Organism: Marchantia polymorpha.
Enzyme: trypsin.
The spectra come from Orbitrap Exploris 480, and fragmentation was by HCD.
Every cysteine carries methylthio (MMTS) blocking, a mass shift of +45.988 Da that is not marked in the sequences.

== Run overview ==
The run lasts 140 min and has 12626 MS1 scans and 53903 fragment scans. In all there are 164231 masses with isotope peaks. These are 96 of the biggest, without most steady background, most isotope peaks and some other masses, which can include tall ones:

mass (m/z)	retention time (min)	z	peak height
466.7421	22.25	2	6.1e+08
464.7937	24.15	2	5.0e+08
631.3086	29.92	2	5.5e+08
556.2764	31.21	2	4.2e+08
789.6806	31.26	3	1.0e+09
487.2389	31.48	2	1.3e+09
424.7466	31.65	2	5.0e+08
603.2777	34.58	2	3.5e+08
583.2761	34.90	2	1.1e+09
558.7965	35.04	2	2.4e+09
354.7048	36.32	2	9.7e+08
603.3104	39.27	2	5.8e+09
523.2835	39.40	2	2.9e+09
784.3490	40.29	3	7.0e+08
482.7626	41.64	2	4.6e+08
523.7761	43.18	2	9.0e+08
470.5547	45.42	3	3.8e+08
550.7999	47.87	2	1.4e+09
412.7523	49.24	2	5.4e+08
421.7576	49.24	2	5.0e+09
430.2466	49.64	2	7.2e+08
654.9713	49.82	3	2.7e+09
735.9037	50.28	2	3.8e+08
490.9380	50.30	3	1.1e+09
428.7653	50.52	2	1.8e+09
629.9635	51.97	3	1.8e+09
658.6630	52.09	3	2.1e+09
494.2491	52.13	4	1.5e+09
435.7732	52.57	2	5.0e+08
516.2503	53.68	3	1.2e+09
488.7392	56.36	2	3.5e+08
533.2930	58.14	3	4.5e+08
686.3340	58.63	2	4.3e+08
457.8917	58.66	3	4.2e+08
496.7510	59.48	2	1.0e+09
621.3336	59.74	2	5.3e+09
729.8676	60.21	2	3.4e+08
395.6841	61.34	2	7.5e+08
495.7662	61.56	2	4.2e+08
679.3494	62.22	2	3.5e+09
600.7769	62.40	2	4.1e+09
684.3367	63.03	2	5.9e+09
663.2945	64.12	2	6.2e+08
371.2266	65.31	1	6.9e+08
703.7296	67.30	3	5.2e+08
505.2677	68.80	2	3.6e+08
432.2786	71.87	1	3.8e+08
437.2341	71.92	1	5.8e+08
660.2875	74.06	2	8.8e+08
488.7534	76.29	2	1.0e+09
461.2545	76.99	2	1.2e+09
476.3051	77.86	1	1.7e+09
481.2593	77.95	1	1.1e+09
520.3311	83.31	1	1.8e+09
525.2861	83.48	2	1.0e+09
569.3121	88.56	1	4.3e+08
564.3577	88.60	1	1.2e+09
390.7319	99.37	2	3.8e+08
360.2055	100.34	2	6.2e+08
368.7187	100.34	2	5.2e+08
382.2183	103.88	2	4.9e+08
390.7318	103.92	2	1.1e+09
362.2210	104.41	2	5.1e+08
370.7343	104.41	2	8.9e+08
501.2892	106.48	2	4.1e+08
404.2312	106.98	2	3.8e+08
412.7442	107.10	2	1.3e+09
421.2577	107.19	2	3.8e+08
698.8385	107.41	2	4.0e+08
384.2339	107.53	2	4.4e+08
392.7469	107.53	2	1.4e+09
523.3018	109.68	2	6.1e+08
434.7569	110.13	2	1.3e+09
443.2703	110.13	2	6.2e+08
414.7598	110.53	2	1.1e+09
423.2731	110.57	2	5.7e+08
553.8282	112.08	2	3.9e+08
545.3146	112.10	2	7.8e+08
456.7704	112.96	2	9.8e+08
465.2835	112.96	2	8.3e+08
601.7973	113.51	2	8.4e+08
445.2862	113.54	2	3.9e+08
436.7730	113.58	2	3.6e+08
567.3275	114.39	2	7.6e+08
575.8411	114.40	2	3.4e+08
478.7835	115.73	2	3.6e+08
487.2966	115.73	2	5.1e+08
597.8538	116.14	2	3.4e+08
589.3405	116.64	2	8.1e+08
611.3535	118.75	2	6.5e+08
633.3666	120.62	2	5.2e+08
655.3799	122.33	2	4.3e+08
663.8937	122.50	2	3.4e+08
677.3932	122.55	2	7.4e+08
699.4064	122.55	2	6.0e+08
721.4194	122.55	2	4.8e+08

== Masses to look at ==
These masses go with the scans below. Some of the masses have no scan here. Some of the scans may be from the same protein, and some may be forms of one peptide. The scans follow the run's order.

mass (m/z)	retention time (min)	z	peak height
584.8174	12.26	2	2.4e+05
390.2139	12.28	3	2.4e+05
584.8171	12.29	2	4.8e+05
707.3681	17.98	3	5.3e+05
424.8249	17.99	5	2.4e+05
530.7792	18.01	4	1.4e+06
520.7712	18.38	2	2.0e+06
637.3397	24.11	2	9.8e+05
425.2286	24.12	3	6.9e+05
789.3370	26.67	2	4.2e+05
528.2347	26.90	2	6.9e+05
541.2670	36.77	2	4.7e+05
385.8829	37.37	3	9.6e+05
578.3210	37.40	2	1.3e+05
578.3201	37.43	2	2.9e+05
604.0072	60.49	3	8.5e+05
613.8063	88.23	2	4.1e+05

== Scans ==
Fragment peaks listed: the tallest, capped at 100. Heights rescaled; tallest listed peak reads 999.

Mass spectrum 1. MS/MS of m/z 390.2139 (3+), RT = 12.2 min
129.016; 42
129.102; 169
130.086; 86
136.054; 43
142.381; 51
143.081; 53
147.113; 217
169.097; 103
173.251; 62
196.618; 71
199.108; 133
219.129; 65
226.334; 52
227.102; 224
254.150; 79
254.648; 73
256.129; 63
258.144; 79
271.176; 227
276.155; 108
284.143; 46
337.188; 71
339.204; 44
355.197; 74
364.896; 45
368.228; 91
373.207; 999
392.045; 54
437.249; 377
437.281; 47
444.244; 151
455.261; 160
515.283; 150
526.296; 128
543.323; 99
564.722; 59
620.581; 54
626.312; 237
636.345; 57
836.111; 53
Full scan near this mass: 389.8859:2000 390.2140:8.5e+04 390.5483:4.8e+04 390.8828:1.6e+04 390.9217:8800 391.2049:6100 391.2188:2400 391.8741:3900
Annotated peaks:
129.102	y1-H2O
130.086	y1-NH3
143.081	internal AA
147.113	y1
169.097	internal AP
199.108	internal PE-CO
219.129	b5-H2O++
227.102	internal PE
254.150	b3-NH3
254.648	b6-H2O++
256.129	internal APS
258.144	y5++
271.176	b3
276.155	y2
355.197	y3-H2O
368.228	b4
373.207	y3
437.249	b5-H2O
444.244	y4
455.261	b5
515.283	y5
526.296	b6
626.312	y6-NH3
636.345	b7-H2O
ID: KAAPSAQAAPEK
Reliability: firm
From: tRNA-binding domain-containing protein (AXG93_2079s1140, A0A176VUW3)

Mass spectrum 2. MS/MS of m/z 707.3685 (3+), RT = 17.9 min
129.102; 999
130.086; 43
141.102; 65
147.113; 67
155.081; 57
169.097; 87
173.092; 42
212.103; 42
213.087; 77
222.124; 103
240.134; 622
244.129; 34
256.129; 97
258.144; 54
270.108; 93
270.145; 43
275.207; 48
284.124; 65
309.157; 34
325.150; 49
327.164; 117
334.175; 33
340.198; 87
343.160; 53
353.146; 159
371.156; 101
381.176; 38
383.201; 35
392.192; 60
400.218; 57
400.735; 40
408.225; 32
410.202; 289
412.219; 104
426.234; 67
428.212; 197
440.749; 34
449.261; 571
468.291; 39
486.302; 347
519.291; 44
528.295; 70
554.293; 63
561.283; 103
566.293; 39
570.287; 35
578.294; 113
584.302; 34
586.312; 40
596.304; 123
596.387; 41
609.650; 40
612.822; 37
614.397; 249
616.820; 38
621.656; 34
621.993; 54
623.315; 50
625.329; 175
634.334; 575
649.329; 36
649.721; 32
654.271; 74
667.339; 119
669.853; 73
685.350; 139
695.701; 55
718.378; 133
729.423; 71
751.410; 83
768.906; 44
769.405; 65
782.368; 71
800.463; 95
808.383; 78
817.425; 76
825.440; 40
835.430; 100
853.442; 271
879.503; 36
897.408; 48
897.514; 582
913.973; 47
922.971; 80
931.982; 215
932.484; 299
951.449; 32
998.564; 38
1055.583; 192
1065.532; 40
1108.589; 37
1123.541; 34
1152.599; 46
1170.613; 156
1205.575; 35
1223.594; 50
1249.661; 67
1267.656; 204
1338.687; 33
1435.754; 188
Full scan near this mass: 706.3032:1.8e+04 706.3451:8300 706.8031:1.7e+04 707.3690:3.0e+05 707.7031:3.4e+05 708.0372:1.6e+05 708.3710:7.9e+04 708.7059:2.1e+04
Annotated peaks:
129.102	y1-H2O
130.086	y1-NH3
147.113	y1
155.081	internal PG
169.097	b3-H2O++
173.092	internal TA
212.103	internal PN
213.087	internal PN[+0.9840]
240.134	b2-H2O
244.129	internal DK
256.129	internal PGT
258.144	b2
270.108	internal PN[+0.9840]G
270.145	internal ATP
275.207	y2
284.124	internal APN[+0.9840]
327.164	internal PGTA
334.175	b7-H2O++
340.198	internal KPN
371.156	internal PN[+0.9840]GT
381.176	internal PAPN[+0.9840]
400.735	y7++
412.219	b4
428.212	internal PGTAT
440.749	y8-NH3++
449.261	y8++
468.291	y4-H2O
486.302	y4
519.291	y10-H2O++
528.295	y10++
566.293	b6-H2O
584.302	b6
614.397	y5
621.656	y19+++
621.993	y19+++ 13C
623.315	internal PADKPN
625.329	y12-H2O++
634.334	y12++
667.339	b7-H2O
669.853	y13++
685.350	b7
718.378	y14++
729.423	y6
768.906	y15++
769.405	y15++ 13C
800.463	y7
825.440	a9
835.430	b9-H2O
853.442	b9
879.503	y8-H2O
897.514	y8
922.971	y19-H2O++
931.982	y19++
932.484	b10-H2O
998.564	y9
1055.583	y10
1152.599	y11-H2O
1170.613	y11
1205.575	b13-H2O
1223.594	b13
1249.661	y12-H2O
1267.656	y12
1338.687	y13
1435.754	y14
ID: EKPGTATPAPN[+0.9840]GTPADKPNKK
Reliability: firm
From: tRNA-binding domain-containing protein (AXG93_2079s1140, A0A176VUW3)

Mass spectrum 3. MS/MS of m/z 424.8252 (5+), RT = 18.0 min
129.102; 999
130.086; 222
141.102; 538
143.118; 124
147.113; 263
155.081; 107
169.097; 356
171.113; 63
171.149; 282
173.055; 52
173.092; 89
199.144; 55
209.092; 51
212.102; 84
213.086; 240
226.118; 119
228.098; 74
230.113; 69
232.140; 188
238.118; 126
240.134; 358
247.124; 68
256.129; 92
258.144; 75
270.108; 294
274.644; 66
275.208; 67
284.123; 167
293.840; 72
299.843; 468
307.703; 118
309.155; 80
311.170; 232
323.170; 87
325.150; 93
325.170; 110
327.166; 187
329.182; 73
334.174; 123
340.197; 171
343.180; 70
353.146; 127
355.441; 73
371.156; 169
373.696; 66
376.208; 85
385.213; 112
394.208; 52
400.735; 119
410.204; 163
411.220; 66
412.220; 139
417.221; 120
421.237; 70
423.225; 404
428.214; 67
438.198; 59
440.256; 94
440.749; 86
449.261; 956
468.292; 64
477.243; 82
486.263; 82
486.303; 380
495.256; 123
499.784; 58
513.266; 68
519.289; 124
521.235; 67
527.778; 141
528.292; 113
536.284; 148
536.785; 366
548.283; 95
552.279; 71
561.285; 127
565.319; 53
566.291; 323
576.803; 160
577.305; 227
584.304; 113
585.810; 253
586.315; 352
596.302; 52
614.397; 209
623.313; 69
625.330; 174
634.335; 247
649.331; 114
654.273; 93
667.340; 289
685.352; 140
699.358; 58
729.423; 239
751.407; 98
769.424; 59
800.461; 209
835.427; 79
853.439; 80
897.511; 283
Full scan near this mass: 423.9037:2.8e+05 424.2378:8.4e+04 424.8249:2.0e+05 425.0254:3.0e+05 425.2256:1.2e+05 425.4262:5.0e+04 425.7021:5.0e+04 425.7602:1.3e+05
Same neutral mass as scan 2, in a different charge state and at about the same time. The peaks in common include that scan's y5, y6, y7, y7++, y8, y8++, y10++ and y12++.
Annotated peaks:
129.102	y1-H2O
130.086	y1-NH3
147.113	y1
155.081	internal PG
169.097	b3-H2O++
173.055	internal N[+0.9840]G
173.092	internal TA
212.102	internal PN
213.086	internal PN[+0.9840]
230.113	internal GTA
238.118	internal PGT-H2O
240.134	b2-H2O
256.129	internal PGT
258.144	b2
270.108	internal PN[+0.9840]G
275.208	y2
284.123	internal APN[+0.9840]
299.843	y8+++
307.703	y5++
327.166	internal PGTA
334.174	b7-H2O++
340.197	internal KPN
343.180	b7++
371.156	internal PN[+0.9840]GT
394.208	b4-H2O
400.735	y7++
412.220	b4
423.225	y12+++
428.214	internal PGTAT
438.198	internal PAPN[+0.9840]G
440.256	y8-H2O++
440.749	y8-NH3++
449.261	y8++
468.292	y4-H2O
486.303	y4
495.256	b5-H2O
499.784	y9++
513.266	b5
519.289	y10-H2O++
528.292	y10++
566.291	b6-H2O
576.803	y11-H2O++
577.305	y11-H2O++ 13C
584.304	b6
585.810	y11++
586.315	y11++ 13C
614.397	y5
623.313	internal PADKPN
625.330	y12-H2O++
634.335	y12++
667.340	b7-H2O
685.352	b7
729.423	y6
800.461	y7
835.427	b9-H2O
853.439	b9
897.511	y8
ID: EKPGTATPAPN[+0.9840]GTPADKPNKK
Reliability: good
From: tRNA-binding domain-containing protein (AXG93_2079s1140, A0A176VUW3)

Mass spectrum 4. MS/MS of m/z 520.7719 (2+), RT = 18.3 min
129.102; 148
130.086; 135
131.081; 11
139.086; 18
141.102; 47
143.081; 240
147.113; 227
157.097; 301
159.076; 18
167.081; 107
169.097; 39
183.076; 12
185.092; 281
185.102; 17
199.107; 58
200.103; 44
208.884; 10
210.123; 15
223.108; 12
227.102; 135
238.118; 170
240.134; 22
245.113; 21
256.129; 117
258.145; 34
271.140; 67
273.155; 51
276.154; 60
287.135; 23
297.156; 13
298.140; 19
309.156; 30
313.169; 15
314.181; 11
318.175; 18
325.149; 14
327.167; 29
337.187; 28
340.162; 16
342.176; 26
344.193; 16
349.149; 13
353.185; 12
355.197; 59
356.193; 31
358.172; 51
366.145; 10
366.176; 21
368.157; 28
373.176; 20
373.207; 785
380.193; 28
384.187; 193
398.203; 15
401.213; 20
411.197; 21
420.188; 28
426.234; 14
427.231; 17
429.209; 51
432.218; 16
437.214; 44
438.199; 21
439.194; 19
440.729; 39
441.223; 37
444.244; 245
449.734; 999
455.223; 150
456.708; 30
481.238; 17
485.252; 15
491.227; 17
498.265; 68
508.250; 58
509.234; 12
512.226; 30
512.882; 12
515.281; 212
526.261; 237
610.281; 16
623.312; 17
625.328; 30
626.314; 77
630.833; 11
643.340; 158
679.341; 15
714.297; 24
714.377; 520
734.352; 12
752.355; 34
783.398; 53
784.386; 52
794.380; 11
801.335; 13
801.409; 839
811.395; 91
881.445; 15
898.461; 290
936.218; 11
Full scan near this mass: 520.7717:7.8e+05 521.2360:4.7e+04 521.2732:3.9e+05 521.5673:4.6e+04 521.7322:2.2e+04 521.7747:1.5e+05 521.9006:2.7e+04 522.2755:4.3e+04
Compared with scan 1, this peptide measures about 128.09 Da lighter. Recurring here: that scan's y1, y2, y3, y4, y5 and y5++. Moved by the same mass: scan 1's b3 to 143.081 (b2 here), b4 to 240.134 (b3 here), b5 to 327.167 (b4 here), b6 to 398.203 (b5 here).
Annotated peaks:
129.102	y1-H2O
130.086	y1-NH3
131.081	internal SA-CO
141.102	internal AP-CO
143.081	b2
147.113	y1
157.097	internal PS-CO
159.076	internal SA
167.081	internal PS-H2O
169.097	internal AP
185.092	internal PS
199.107	internal PE-CO
200.103	internal AQ
227.102	internal PE
238.118	internal APS-H2O
240.134	b3
256.129	internal APS
258.145	y5++
271.140	internal AQA
276.154	y2
287.135	internal SAQ
298.140	internal APE
309.156	b4-H2O
313.169	y6-H2O++
327.167	b4
342.176	internal AQAA
355.197	y3-H2O
358.172	internal SAQA
373.207	y3
380.193	b5-H2O
384.187	internal PSAQ
398.203	b5
426.234	y4-H2O
440.729	y9-H2O++
441.223	y9-NH3++
444.244	y4
449.734	y9++
455.223	internal PSAQA
485.252	y10++
498.265	a6
508.250	b6-H2O
509.234	b6-NH3
515.281	y5
526.261	b6
625.328	y6-H2O
626.314	y6-NH3
643.340	y6
714.377	y7
783.398	y8-H2O
784.386	y8-NH3
801.409	y8
898.461	y9
ID: AAPSAQAAPEK
Reliability: firm
From: tRNA-binding domain-containing protein (AXG93_2079s1140, A0A176VUW3)

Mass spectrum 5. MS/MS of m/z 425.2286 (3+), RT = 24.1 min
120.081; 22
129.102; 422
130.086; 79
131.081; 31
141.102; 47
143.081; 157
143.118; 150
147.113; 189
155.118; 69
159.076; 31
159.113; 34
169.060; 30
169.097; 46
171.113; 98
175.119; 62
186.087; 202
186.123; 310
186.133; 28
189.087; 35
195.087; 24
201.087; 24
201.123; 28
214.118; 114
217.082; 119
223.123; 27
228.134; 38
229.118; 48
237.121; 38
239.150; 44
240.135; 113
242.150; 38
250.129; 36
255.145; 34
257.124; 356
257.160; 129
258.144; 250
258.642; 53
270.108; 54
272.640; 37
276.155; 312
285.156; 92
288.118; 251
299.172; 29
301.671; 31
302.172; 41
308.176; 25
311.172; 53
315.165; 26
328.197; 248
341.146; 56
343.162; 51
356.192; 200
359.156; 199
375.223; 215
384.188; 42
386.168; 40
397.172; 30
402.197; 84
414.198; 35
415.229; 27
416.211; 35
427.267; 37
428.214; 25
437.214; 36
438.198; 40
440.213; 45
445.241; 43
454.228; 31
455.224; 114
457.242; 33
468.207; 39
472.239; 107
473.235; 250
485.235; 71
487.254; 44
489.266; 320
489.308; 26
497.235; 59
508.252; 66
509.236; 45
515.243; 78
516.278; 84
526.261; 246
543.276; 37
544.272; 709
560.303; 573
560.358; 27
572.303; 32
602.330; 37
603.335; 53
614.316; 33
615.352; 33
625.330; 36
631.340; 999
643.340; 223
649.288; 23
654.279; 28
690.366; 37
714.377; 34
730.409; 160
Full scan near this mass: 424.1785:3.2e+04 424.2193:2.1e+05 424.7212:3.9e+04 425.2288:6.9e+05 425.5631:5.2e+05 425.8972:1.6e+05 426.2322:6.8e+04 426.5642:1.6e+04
Annotated peaks:
129.102	y1-H2O
130.086	y1-NH3
143.081	internal AA
143.118	internal AV-CO
147.113	y1
169.097	b2-NH3
171.113	internal AV
186.087	internal AN
186.123	b2
189.087	internal SE-CO
201.087	internal EA
201.123	internal VE-CO
214.118	internal NV
217.082	internal SE
229.118	internal VE
237.121	b5++
242.150	internal AAV
255.145	b3-H2O
257.124	internal AAN
258.144	y2-H2O
270.108	internal SEA-H2O
272.640	b6++
276.155	y2
285.156	internal ANV
288.118	internal SEA
343.162	internal NVE
356.192	internal VAAN
359.156	internal SEAA
375.223	y3
384.188	b4-H2O
402.197	b4
414.198	internal ANVE
416.211	internal KSEA
445.241	a5
455.224	b5-H2O
472.239	y4-NH3
473.235	b5
489.266	y4
516.278	a6
526.261	b6-H2O
543.276	y5-NH3
544.272	b6
560.303	y5
614.316	y6-NH3
625.330	b7-H2O
631.340	y6
643.340	b7
714.377	b8
730.409	y7
ID: GKSEAAVAANVEK
Reliability: firm
From: tRNA-binding domain-containing protein (AXG93_2079s1140, A0A176VUW3)

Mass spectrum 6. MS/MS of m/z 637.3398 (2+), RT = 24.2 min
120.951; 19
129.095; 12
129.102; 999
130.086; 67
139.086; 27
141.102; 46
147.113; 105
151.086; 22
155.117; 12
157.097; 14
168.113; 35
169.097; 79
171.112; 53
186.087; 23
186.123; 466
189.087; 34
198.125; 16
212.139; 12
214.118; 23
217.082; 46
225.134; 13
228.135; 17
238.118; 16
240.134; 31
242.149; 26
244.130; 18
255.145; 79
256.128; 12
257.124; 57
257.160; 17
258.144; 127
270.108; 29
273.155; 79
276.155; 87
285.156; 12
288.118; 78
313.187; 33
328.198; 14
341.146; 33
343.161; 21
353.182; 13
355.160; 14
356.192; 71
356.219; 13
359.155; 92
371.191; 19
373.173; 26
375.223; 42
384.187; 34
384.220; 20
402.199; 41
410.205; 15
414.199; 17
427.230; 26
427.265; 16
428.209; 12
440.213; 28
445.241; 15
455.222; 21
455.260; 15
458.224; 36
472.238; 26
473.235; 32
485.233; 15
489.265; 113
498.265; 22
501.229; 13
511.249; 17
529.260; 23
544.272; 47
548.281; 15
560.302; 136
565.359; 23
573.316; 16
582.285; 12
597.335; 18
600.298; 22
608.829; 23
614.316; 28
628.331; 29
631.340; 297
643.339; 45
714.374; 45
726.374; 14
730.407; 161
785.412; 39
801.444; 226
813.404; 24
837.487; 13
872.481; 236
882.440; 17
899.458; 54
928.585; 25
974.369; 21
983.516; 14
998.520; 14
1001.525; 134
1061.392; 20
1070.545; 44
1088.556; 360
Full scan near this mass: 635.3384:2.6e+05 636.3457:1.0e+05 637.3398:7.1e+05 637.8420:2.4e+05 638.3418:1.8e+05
Same neutral mass as scan 5, in a different charge state and at about the same time. The peaks in common include scan 5's b8, y1, y2, y3, y4, y5, y6 and y7.
Annotated peaks:
129.102	y1-H2O
130.086	y1-NH3
147.113	y1
168.113	b2-H2O
169.097	b2-NH3
171.112	internal AV
186.087	internal AN
186.123	b2
189.087	internal SE-CO
214.118	internal NV
217.082	internal SE
242.149	internal AAV
255.145	b3-H2O
256.128	b3-NH3
257.124	internal AAN
258.144	y2-H2O
270.108	internal SEA-H2O
273.155	b3
276.155	y2
285.156	internal ANV
288.118	internal SEA
313.187	internal AAVA
343.161	internal NVE
356.192	internal VAAN
359.155	internal SEAA
371.191	internal EAAV
375.223	y3
384.187	b4-H2O
402.199	b4
414.199	internal ANVE
445.241	a5
455.222	b5-H2O
472.238	y4-NH3
473.235	b5
489.265	y4
544.272	b6
560.302	y5
608.829	y12++
614.316	y6-NH3
628.331	precursor-H2O++
631.340	y6
643.339	b7
714.374	b8
730.407	y7
785.412	b9
801.444	y8
872.481	y9
899.458	b10
983.516	y10-H2O
998.520	b11
1001.525	y10
1070.545	y11-H2O
1088.556	y11
ID: GKSEAAVAANVEK
Reliability: firm
From: tRNA-binding domain-containing protein (AXG93_2079s1140, A0A176VUW3)

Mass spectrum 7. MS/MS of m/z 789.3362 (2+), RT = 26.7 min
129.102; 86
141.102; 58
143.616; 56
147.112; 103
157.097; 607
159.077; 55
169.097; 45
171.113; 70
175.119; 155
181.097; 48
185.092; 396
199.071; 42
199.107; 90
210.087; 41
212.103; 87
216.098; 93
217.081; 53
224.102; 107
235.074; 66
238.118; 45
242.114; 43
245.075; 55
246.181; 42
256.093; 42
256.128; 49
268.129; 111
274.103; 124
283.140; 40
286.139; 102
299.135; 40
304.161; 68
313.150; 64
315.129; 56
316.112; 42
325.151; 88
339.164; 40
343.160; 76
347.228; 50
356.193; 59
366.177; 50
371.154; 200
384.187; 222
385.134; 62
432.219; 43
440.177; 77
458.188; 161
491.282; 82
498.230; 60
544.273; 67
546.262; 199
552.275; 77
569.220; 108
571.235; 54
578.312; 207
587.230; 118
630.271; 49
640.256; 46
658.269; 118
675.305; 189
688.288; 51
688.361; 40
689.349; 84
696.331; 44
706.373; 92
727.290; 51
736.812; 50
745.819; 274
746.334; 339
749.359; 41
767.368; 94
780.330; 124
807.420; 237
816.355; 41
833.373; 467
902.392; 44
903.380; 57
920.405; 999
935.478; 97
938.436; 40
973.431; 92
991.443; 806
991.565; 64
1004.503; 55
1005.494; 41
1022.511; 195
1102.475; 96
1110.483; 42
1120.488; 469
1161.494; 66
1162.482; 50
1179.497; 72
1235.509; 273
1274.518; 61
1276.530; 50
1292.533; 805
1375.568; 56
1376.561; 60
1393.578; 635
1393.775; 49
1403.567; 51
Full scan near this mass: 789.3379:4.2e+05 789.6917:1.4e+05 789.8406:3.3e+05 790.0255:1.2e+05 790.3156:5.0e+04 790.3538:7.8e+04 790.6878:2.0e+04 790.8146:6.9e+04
Annotated peaks:
157.097	a2
159.077	internal TG
171.113	internal PT-CO
175.119	y1
181.097	internal PT-H2O
185.092	b2
199.107	internal PT
217.081	internal DE-CO
238.118	internal PTG-H2O
245.075	internal DE
256.093	internal TGD-H2O
256.128	internal PTG
268.129	b3-H2O
274.103	internal TGD
286.139	b3
304.161	y2
315.129	internal AEN
316.112	internal DEA
325.151	b4-H2O
343.160	b4
371.154	internal PTGD
432.219	y3
440.177	b5-H2O
458.188	b5
546.262	y4
569.220	b6-H2O
571.235	internal PTGDEA
587.230	b6
630.271	a7
640.256	b7-H2O
658.269	b7
675.305	y5
688.288	y13-H2O++
727.290	b8-H2O
736.812	y14-H2O++
745.819	y14++
746.334	y6
780.330	precursor-H2O++
816.355	y7-NH3
833.373	y7
902.392	y8-H2O
920.405	y8
973.431	y9-H2O
991.443	y9
1102.475	y10-H2O
1120.488	y10
1235.509	y11
1274.518	b13
1292.533	y12
1375.568	y13-H2O
1376.561	y13-NH3
1393.578	y13
1403.567	b14
ID: SPTGDEASSAENQER
Reliability: firm
From: phospholipid:diacylglycerol acyltransferase (AXG93_3310s1040, A0A176W2L9)
Likely interfering peptide: APNTPASGANGDGSM[+15.9949]SQTQSGSTVK (3+, m/z 789.36): y1 147.112, b2 169.097, y2 246.181, b3 283.140, y3 347.228, b4 384.187, y5 491.282, b6 552.275, y6 578.312, b8 696.331, y7 706.373, b9 767.368, y8 807.420, y9 935.478, b11 938.436, y10 1022.511, b13 1110.483

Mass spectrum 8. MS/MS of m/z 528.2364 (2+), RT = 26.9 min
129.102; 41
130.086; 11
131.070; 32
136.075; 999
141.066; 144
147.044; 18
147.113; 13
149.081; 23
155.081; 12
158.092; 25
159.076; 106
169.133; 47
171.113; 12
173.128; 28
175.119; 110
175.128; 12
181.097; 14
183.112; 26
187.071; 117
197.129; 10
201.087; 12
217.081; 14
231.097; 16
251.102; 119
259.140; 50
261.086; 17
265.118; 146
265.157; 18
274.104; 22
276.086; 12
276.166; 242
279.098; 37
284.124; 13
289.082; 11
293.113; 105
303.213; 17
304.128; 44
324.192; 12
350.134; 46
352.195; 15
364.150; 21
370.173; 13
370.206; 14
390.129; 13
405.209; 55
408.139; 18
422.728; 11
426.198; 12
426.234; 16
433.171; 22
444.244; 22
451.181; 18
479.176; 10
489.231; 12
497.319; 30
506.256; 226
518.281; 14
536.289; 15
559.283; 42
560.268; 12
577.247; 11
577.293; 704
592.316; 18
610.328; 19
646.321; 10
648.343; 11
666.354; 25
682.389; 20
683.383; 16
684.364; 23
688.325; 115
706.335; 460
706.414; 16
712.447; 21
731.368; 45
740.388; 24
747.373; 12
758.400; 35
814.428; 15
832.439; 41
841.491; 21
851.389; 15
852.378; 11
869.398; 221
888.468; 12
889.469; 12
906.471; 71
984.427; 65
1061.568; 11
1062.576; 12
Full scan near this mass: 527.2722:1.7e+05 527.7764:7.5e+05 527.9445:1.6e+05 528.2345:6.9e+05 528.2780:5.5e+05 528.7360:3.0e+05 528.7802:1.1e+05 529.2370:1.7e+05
Annotated peaks:
136.075	immonium Y
158.092	y1-NH3
159.076	a2
175.119	y1
187.071	b2
201.087	internal EA
231.097	internal TE
251.102	internal DY-CO
259.140	y2-NH3
265.118	internal YE-CO
276.166	y2
279.098	internal DY
293.113	internal YE
350.134	b3
364.150	internal YEA
390.129	internal DYE-H2O
405.209	y3
408.139	internal DYE
426.198	y7-H2O++
451.181	a4
479.176	b4
489.231	y4-NH3
506.256	y4
559.283	y5-H2O
560.268	y5-NH3
577.293	y5
688.325	y6-H2O
706.335	y6
851.389	y7-H2O
852.378	y7-NH3
869.398	y7
984.427	y8
ID: ADYEATETR
Reliability: firm
From: NPH3 domain-containing protein (AXG93_731s1280, A0A176VRF7)

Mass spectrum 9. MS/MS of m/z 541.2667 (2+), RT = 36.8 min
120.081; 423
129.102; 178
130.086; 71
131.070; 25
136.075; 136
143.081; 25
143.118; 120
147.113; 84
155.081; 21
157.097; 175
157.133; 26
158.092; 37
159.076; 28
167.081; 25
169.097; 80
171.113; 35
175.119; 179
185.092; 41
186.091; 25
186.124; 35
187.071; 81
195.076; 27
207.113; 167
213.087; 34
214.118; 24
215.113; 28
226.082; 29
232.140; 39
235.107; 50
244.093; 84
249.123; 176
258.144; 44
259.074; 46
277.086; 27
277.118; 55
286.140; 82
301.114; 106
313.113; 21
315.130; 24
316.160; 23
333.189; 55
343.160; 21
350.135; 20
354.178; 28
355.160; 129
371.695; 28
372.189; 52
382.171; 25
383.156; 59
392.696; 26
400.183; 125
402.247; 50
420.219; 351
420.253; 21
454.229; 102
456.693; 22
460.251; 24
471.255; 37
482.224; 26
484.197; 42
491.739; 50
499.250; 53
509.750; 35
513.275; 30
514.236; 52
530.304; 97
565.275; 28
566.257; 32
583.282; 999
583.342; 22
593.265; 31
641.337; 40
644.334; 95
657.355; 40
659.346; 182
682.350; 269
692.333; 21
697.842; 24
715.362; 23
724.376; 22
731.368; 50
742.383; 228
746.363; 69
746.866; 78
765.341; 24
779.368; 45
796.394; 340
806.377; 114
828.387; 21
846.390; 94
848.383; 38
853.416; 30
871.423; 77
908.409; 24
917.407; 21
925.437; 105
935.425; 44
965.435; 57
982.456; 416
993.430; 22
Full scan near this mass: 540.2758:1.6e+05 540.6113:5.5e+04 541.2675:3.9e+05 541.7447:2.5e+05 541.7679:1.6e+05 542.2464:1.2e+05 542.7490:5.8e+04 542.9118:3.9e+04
Annotated peaks:
129.102	a2
136.075	immonium Y
157.097	b2
158.092	y1-NH3
159.076	internal TG
175.119	y1
186.124	internal NV-CO
187.071	internal GE
214.118	internal NV
215.113	y2-NH3
226.082	internal EN-H2O
232.140	y2
244.093	internal EN
258.144	a3
286.140	b3
301.114	internal GEN
316.160	y3-NH3
333.189	y3
343.160	internal ENV
372.189	a4
382.171	b4-H2O
383.156	b4-NH3
400.183	b4
420.219	y4
471.255	a5
482.224	b5-NH3
499.250	b5
565.275	y5-H2O
566.257	y5-NH3
583.282	y5
682.350	y6
779.368	y7-NH3
796.394	y7
908.409	y8-NH3
925.437	y8
965.435	y9-NH3
982.456	y9
ID: VGENVYSTGR
Reliability: firm
From: NADH dehydrogenase [ubiquinone] 1 alpha subcomplex subunit 13 (AXG93_773s1000, A0A176WBV0)

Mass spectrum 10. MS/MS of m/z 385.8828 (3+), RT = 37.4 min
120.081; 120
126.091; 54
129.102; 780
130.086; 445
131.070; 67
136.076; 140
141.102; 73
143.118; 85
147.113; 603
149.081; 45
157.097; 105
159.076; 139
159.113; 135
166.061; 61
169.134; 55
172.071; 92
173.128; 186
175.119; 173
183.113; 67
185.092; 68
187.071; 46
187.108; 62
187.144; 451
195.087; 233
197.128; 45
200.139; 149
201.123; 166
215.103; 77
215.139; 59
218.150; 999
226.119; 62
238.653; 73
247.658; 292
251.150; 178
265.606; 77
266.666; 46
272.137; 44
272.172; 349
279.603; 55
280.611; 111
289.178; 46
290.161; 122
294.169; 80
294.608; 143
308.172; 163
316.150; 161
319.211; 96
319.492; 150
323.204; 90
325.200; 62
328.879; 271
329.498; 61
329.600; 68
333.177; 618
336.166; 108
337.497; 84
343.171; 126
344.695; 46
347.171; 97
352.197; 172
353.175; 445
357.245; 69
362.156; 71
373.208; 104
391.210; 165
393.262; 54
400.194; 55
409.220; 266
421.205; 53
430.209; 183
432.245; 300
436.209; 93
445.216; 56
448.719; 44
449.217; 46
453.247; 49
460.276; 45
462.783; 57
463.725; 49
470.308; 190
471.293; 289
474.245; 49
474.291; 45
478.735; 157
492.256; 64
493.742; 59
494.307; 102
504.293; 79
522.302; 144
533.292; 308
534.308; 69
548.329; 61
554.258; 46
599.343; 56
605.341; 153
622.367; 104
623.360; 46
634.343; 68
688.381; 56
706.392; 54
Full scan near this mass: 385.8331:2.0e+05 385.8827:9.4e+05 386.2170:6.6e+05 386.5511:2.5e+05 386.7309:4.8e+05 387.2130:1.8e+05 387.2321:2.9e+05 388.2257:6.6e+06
Annotated peaks:
129.102	y1-H2O
130.086	y1-NH3
147.113	y1
187.144	a2
197.128	b2-H2O
200.139	y2-H2O
201.123	y2-NH3
215.139	b2
218.150	y2
308.172	internal LHG
316.150	y3-NH3
333.177	y3
352.197	b3
373.208	internal GLTT
391.210	b4-H2O
409.220	b4
432.245	y4
494.307	a5
504.293	b5-H2O
522.302	b5
533.292	y5
605.341	b6-H2O
634.343	y6
706.392	b7-H2O
ID: TLHGLTTVDAK
Reliability: firm
From: Plasma membrane ATPase (MARPO_0006s0246, A0A2R6XQ69)

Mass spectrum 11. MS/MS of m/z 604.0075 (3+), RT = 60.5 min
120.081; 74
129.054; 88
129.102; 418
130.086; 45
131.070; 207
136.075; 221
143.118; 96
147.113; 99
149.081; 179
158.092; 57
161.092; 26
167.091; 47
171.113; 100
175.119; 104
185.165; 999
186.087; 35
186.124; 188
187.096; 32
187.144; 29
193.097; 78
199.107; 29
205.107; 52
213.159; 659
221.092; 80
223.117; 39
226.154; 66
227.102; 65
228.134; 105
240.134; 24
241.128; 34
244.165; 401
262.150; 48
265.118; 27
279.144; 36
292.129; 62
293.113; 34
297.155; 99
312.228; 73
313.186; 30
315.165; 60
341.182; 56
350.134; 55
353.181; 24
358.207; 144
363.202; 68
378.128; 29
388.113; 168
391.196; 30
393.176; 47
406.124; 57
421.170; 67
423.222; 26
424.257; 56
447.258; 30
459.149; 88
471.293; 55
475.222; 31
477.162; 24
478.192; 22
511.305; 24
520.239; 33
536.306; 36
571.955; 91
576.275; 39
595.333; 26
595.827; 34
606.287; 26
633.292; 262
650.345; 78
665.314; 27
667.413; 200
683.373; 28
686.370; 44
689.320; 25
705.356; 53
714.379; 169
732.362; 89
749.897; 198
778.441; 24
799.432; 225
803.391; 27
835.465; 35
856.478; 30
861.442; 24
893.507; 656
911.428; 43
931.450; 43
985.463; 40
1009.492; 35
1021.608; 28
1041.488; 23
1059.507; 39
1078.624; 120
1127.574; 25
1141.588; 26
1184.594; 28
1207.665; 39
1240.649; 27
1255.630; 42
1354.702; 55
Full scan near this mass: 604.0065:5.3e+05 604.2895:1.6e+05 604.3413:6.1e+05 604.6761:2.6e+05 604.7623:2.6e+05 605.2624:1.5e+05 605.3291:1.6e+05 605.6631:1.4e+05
Annotated peaks:
129.102	y1-H2O
130.086	y1-NH3
136.075	immonium Y
143.118	internal VA-CO
147.113	y1
171.113	internal VA
185.165	a2
186.124	internal GK
193.097	internal GY-CO
199.107	internal PE-CO
213.159	b2
221.092	internal GY
226.154	y2-H2O
227.102	internal PE
228.134	internal LN
244.165	y2
265.118	internal YE-CO
292.129	internal AGY
293.113	internal YE
297.155	internal EGK-H2O
312.228	b3
315.165	internal EGK
341.182	y3-NH3
350.134	internal GYE
358.207	y3
391.196	internal VAGY
421.170	internal AGYE
423.222	internal PEPV
424.257	internal PVLN
447.258	y8++
471.293	y4
511.305	y9++
536.306	internal PEPVL
595.333	y11-H2O++
595.827	y11-NH3++
667.413	y6
714.379	y13++
749.897	y14++
778.441	y7-H2O
799.432	y15++
893.507	y8
1021.608	y9
1078.624	y10
1207.665	y11
1240.649	b12
ID: VIVAGYEGKPEPVLNPK
Reliability: firm
From: tRNA-binding domain-containing protein (AXG93_2079s1140, A0A176VUW3)

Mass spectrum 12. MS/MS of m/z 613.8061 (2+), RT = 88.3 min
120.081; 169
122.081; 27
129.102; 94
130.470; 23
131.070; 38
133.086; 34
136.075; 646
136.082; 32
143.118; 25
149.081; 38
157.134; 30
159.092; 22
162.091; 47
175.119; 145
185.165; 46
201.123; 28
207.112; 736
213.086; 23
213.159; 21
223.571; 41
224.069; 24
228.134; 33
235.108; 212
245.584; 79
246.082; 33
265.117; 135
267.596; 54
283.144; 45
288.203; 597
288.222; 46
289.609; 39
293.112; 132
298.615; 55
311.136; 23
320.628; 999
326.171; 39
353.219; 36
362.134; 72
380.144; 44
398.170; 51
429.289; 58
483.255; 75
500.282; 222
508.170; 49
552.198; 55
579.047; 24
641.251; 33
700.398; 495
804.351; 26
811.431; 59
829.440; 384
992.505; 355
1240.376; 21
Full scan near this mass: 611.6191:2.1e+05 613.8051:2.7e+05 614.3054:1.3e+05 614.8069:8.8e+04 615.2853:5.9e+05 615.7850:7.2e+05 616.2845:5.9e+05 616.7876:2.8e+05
Annotated peaks:
120.081	immonium F
136.075	immonium Y
175.119	y1
201.123	internal SL
207.112	a2
213.086	internal PD
235.108	b2
265.117	internal YE-CO
288.203	y2
293.112	internal YE
326.171	internal LPD
362.134	internal YES-H2O
380.144	internal YES
398.170	b3
483.255	y4-NH3
500.282	y4
700.398	y6
811.431	y7-H2O
829.440	y7
992.505	y8
ID: SFYESLPDLR
Reliability: firm
From: MIF4G domain-containing protein (Mp_4g13780, A0AAF6B9M2)

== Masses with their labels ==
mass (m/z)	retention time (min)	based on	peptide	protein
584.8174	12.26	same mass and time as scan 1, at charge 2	KAAPSAQAAPEK	tRNA-binding domain-containing protein (A0A176VUW3)
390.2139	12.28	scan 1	KAAPSAQAAPEK	tRNA-binding domain-containing protein (A0A176VUW3)
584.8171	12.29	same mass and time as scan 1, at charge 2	KAAPSAQAAPEK	tRNA-binding domain-containing protein (A0A176VUW3)
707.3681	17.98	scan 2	EKPGTATPAPN[+0.9840]GTPADKPNKK	tRNA-binding domain-containing protein (A0A176VUW3)
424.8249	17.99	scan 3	EKPGTATPAPN[+0.9840]GTPADKPNKK	tRNA-binding domain-containing protein (A0A176VUW3)
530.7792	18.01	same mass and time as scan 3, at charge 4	EKPGTATPAPN[+0.9840]GTPADKPNKK	tRNA-binding domain-containing protein (A0A176VUW3)
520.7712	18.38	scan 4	AAPSAQAAPEK	tRNA-binding domain-containing protein (A0A176VUW3)
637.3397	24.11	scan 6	GKSEAAVAANVEK	tRNA-binding domain-containing protein (A0A176VUW3)
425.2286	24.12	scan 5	GKSEAAVAANVEK	tRNA-binding domain-containing protein (A0A176VUW3)
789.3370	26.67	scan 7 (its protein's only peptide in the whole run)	SPTGDEASSAENQER	phospholipid:diacylglycerol acyltransferase (A0A176W2L9) (rests on one peptide)
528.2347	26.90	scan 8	ADYEATETR	NPH3 domain-containing protein (A0A176VRF7)
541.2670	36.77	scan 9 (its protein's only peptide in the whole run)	VGENVYSTGR	NADH dehydrogenase [ubiquinone] 1 alpha subcomplex subunit 13 (A0A176WBV0) (rests on one peptide)
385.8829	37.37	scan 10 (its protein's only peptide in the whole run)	TLHGLTTVDAK	Plasma membrane ATPase (A0A2R6XQ69) (rests on one peptide)
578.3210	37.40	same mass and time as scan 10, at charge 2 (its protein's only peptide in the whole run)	TLHGLTTVDAK	Plasma membrane ATPase (A0A2R6XQ69) (rests on one peptide)
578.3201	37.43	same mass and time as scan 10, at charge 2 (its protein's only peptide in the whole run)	TLHGLTTVDAK	Plasma membrane ATPase (A0A2R6XQ69) (rests on one peptide)
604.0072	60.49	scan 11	VIVAGYEGKPEPVLNPK	tRNA-binding domain-containing protein (A0A176VUW3)
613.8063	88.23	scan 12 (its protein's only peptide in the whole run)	SFYESLPDLR	MIF4G domain-containing protein (A0AAF6B9M2) (rests on one peptide)

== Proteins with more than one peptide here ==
- Scans 1, 2, 3, 4, 5, 6 and 11: 5 peptides of tRNA-binding domain-containing protein (AXG93_2079s1140, A0A176VUW3). These scans cover residues 175-207, 222-234 and 368-384 of its 947 residues.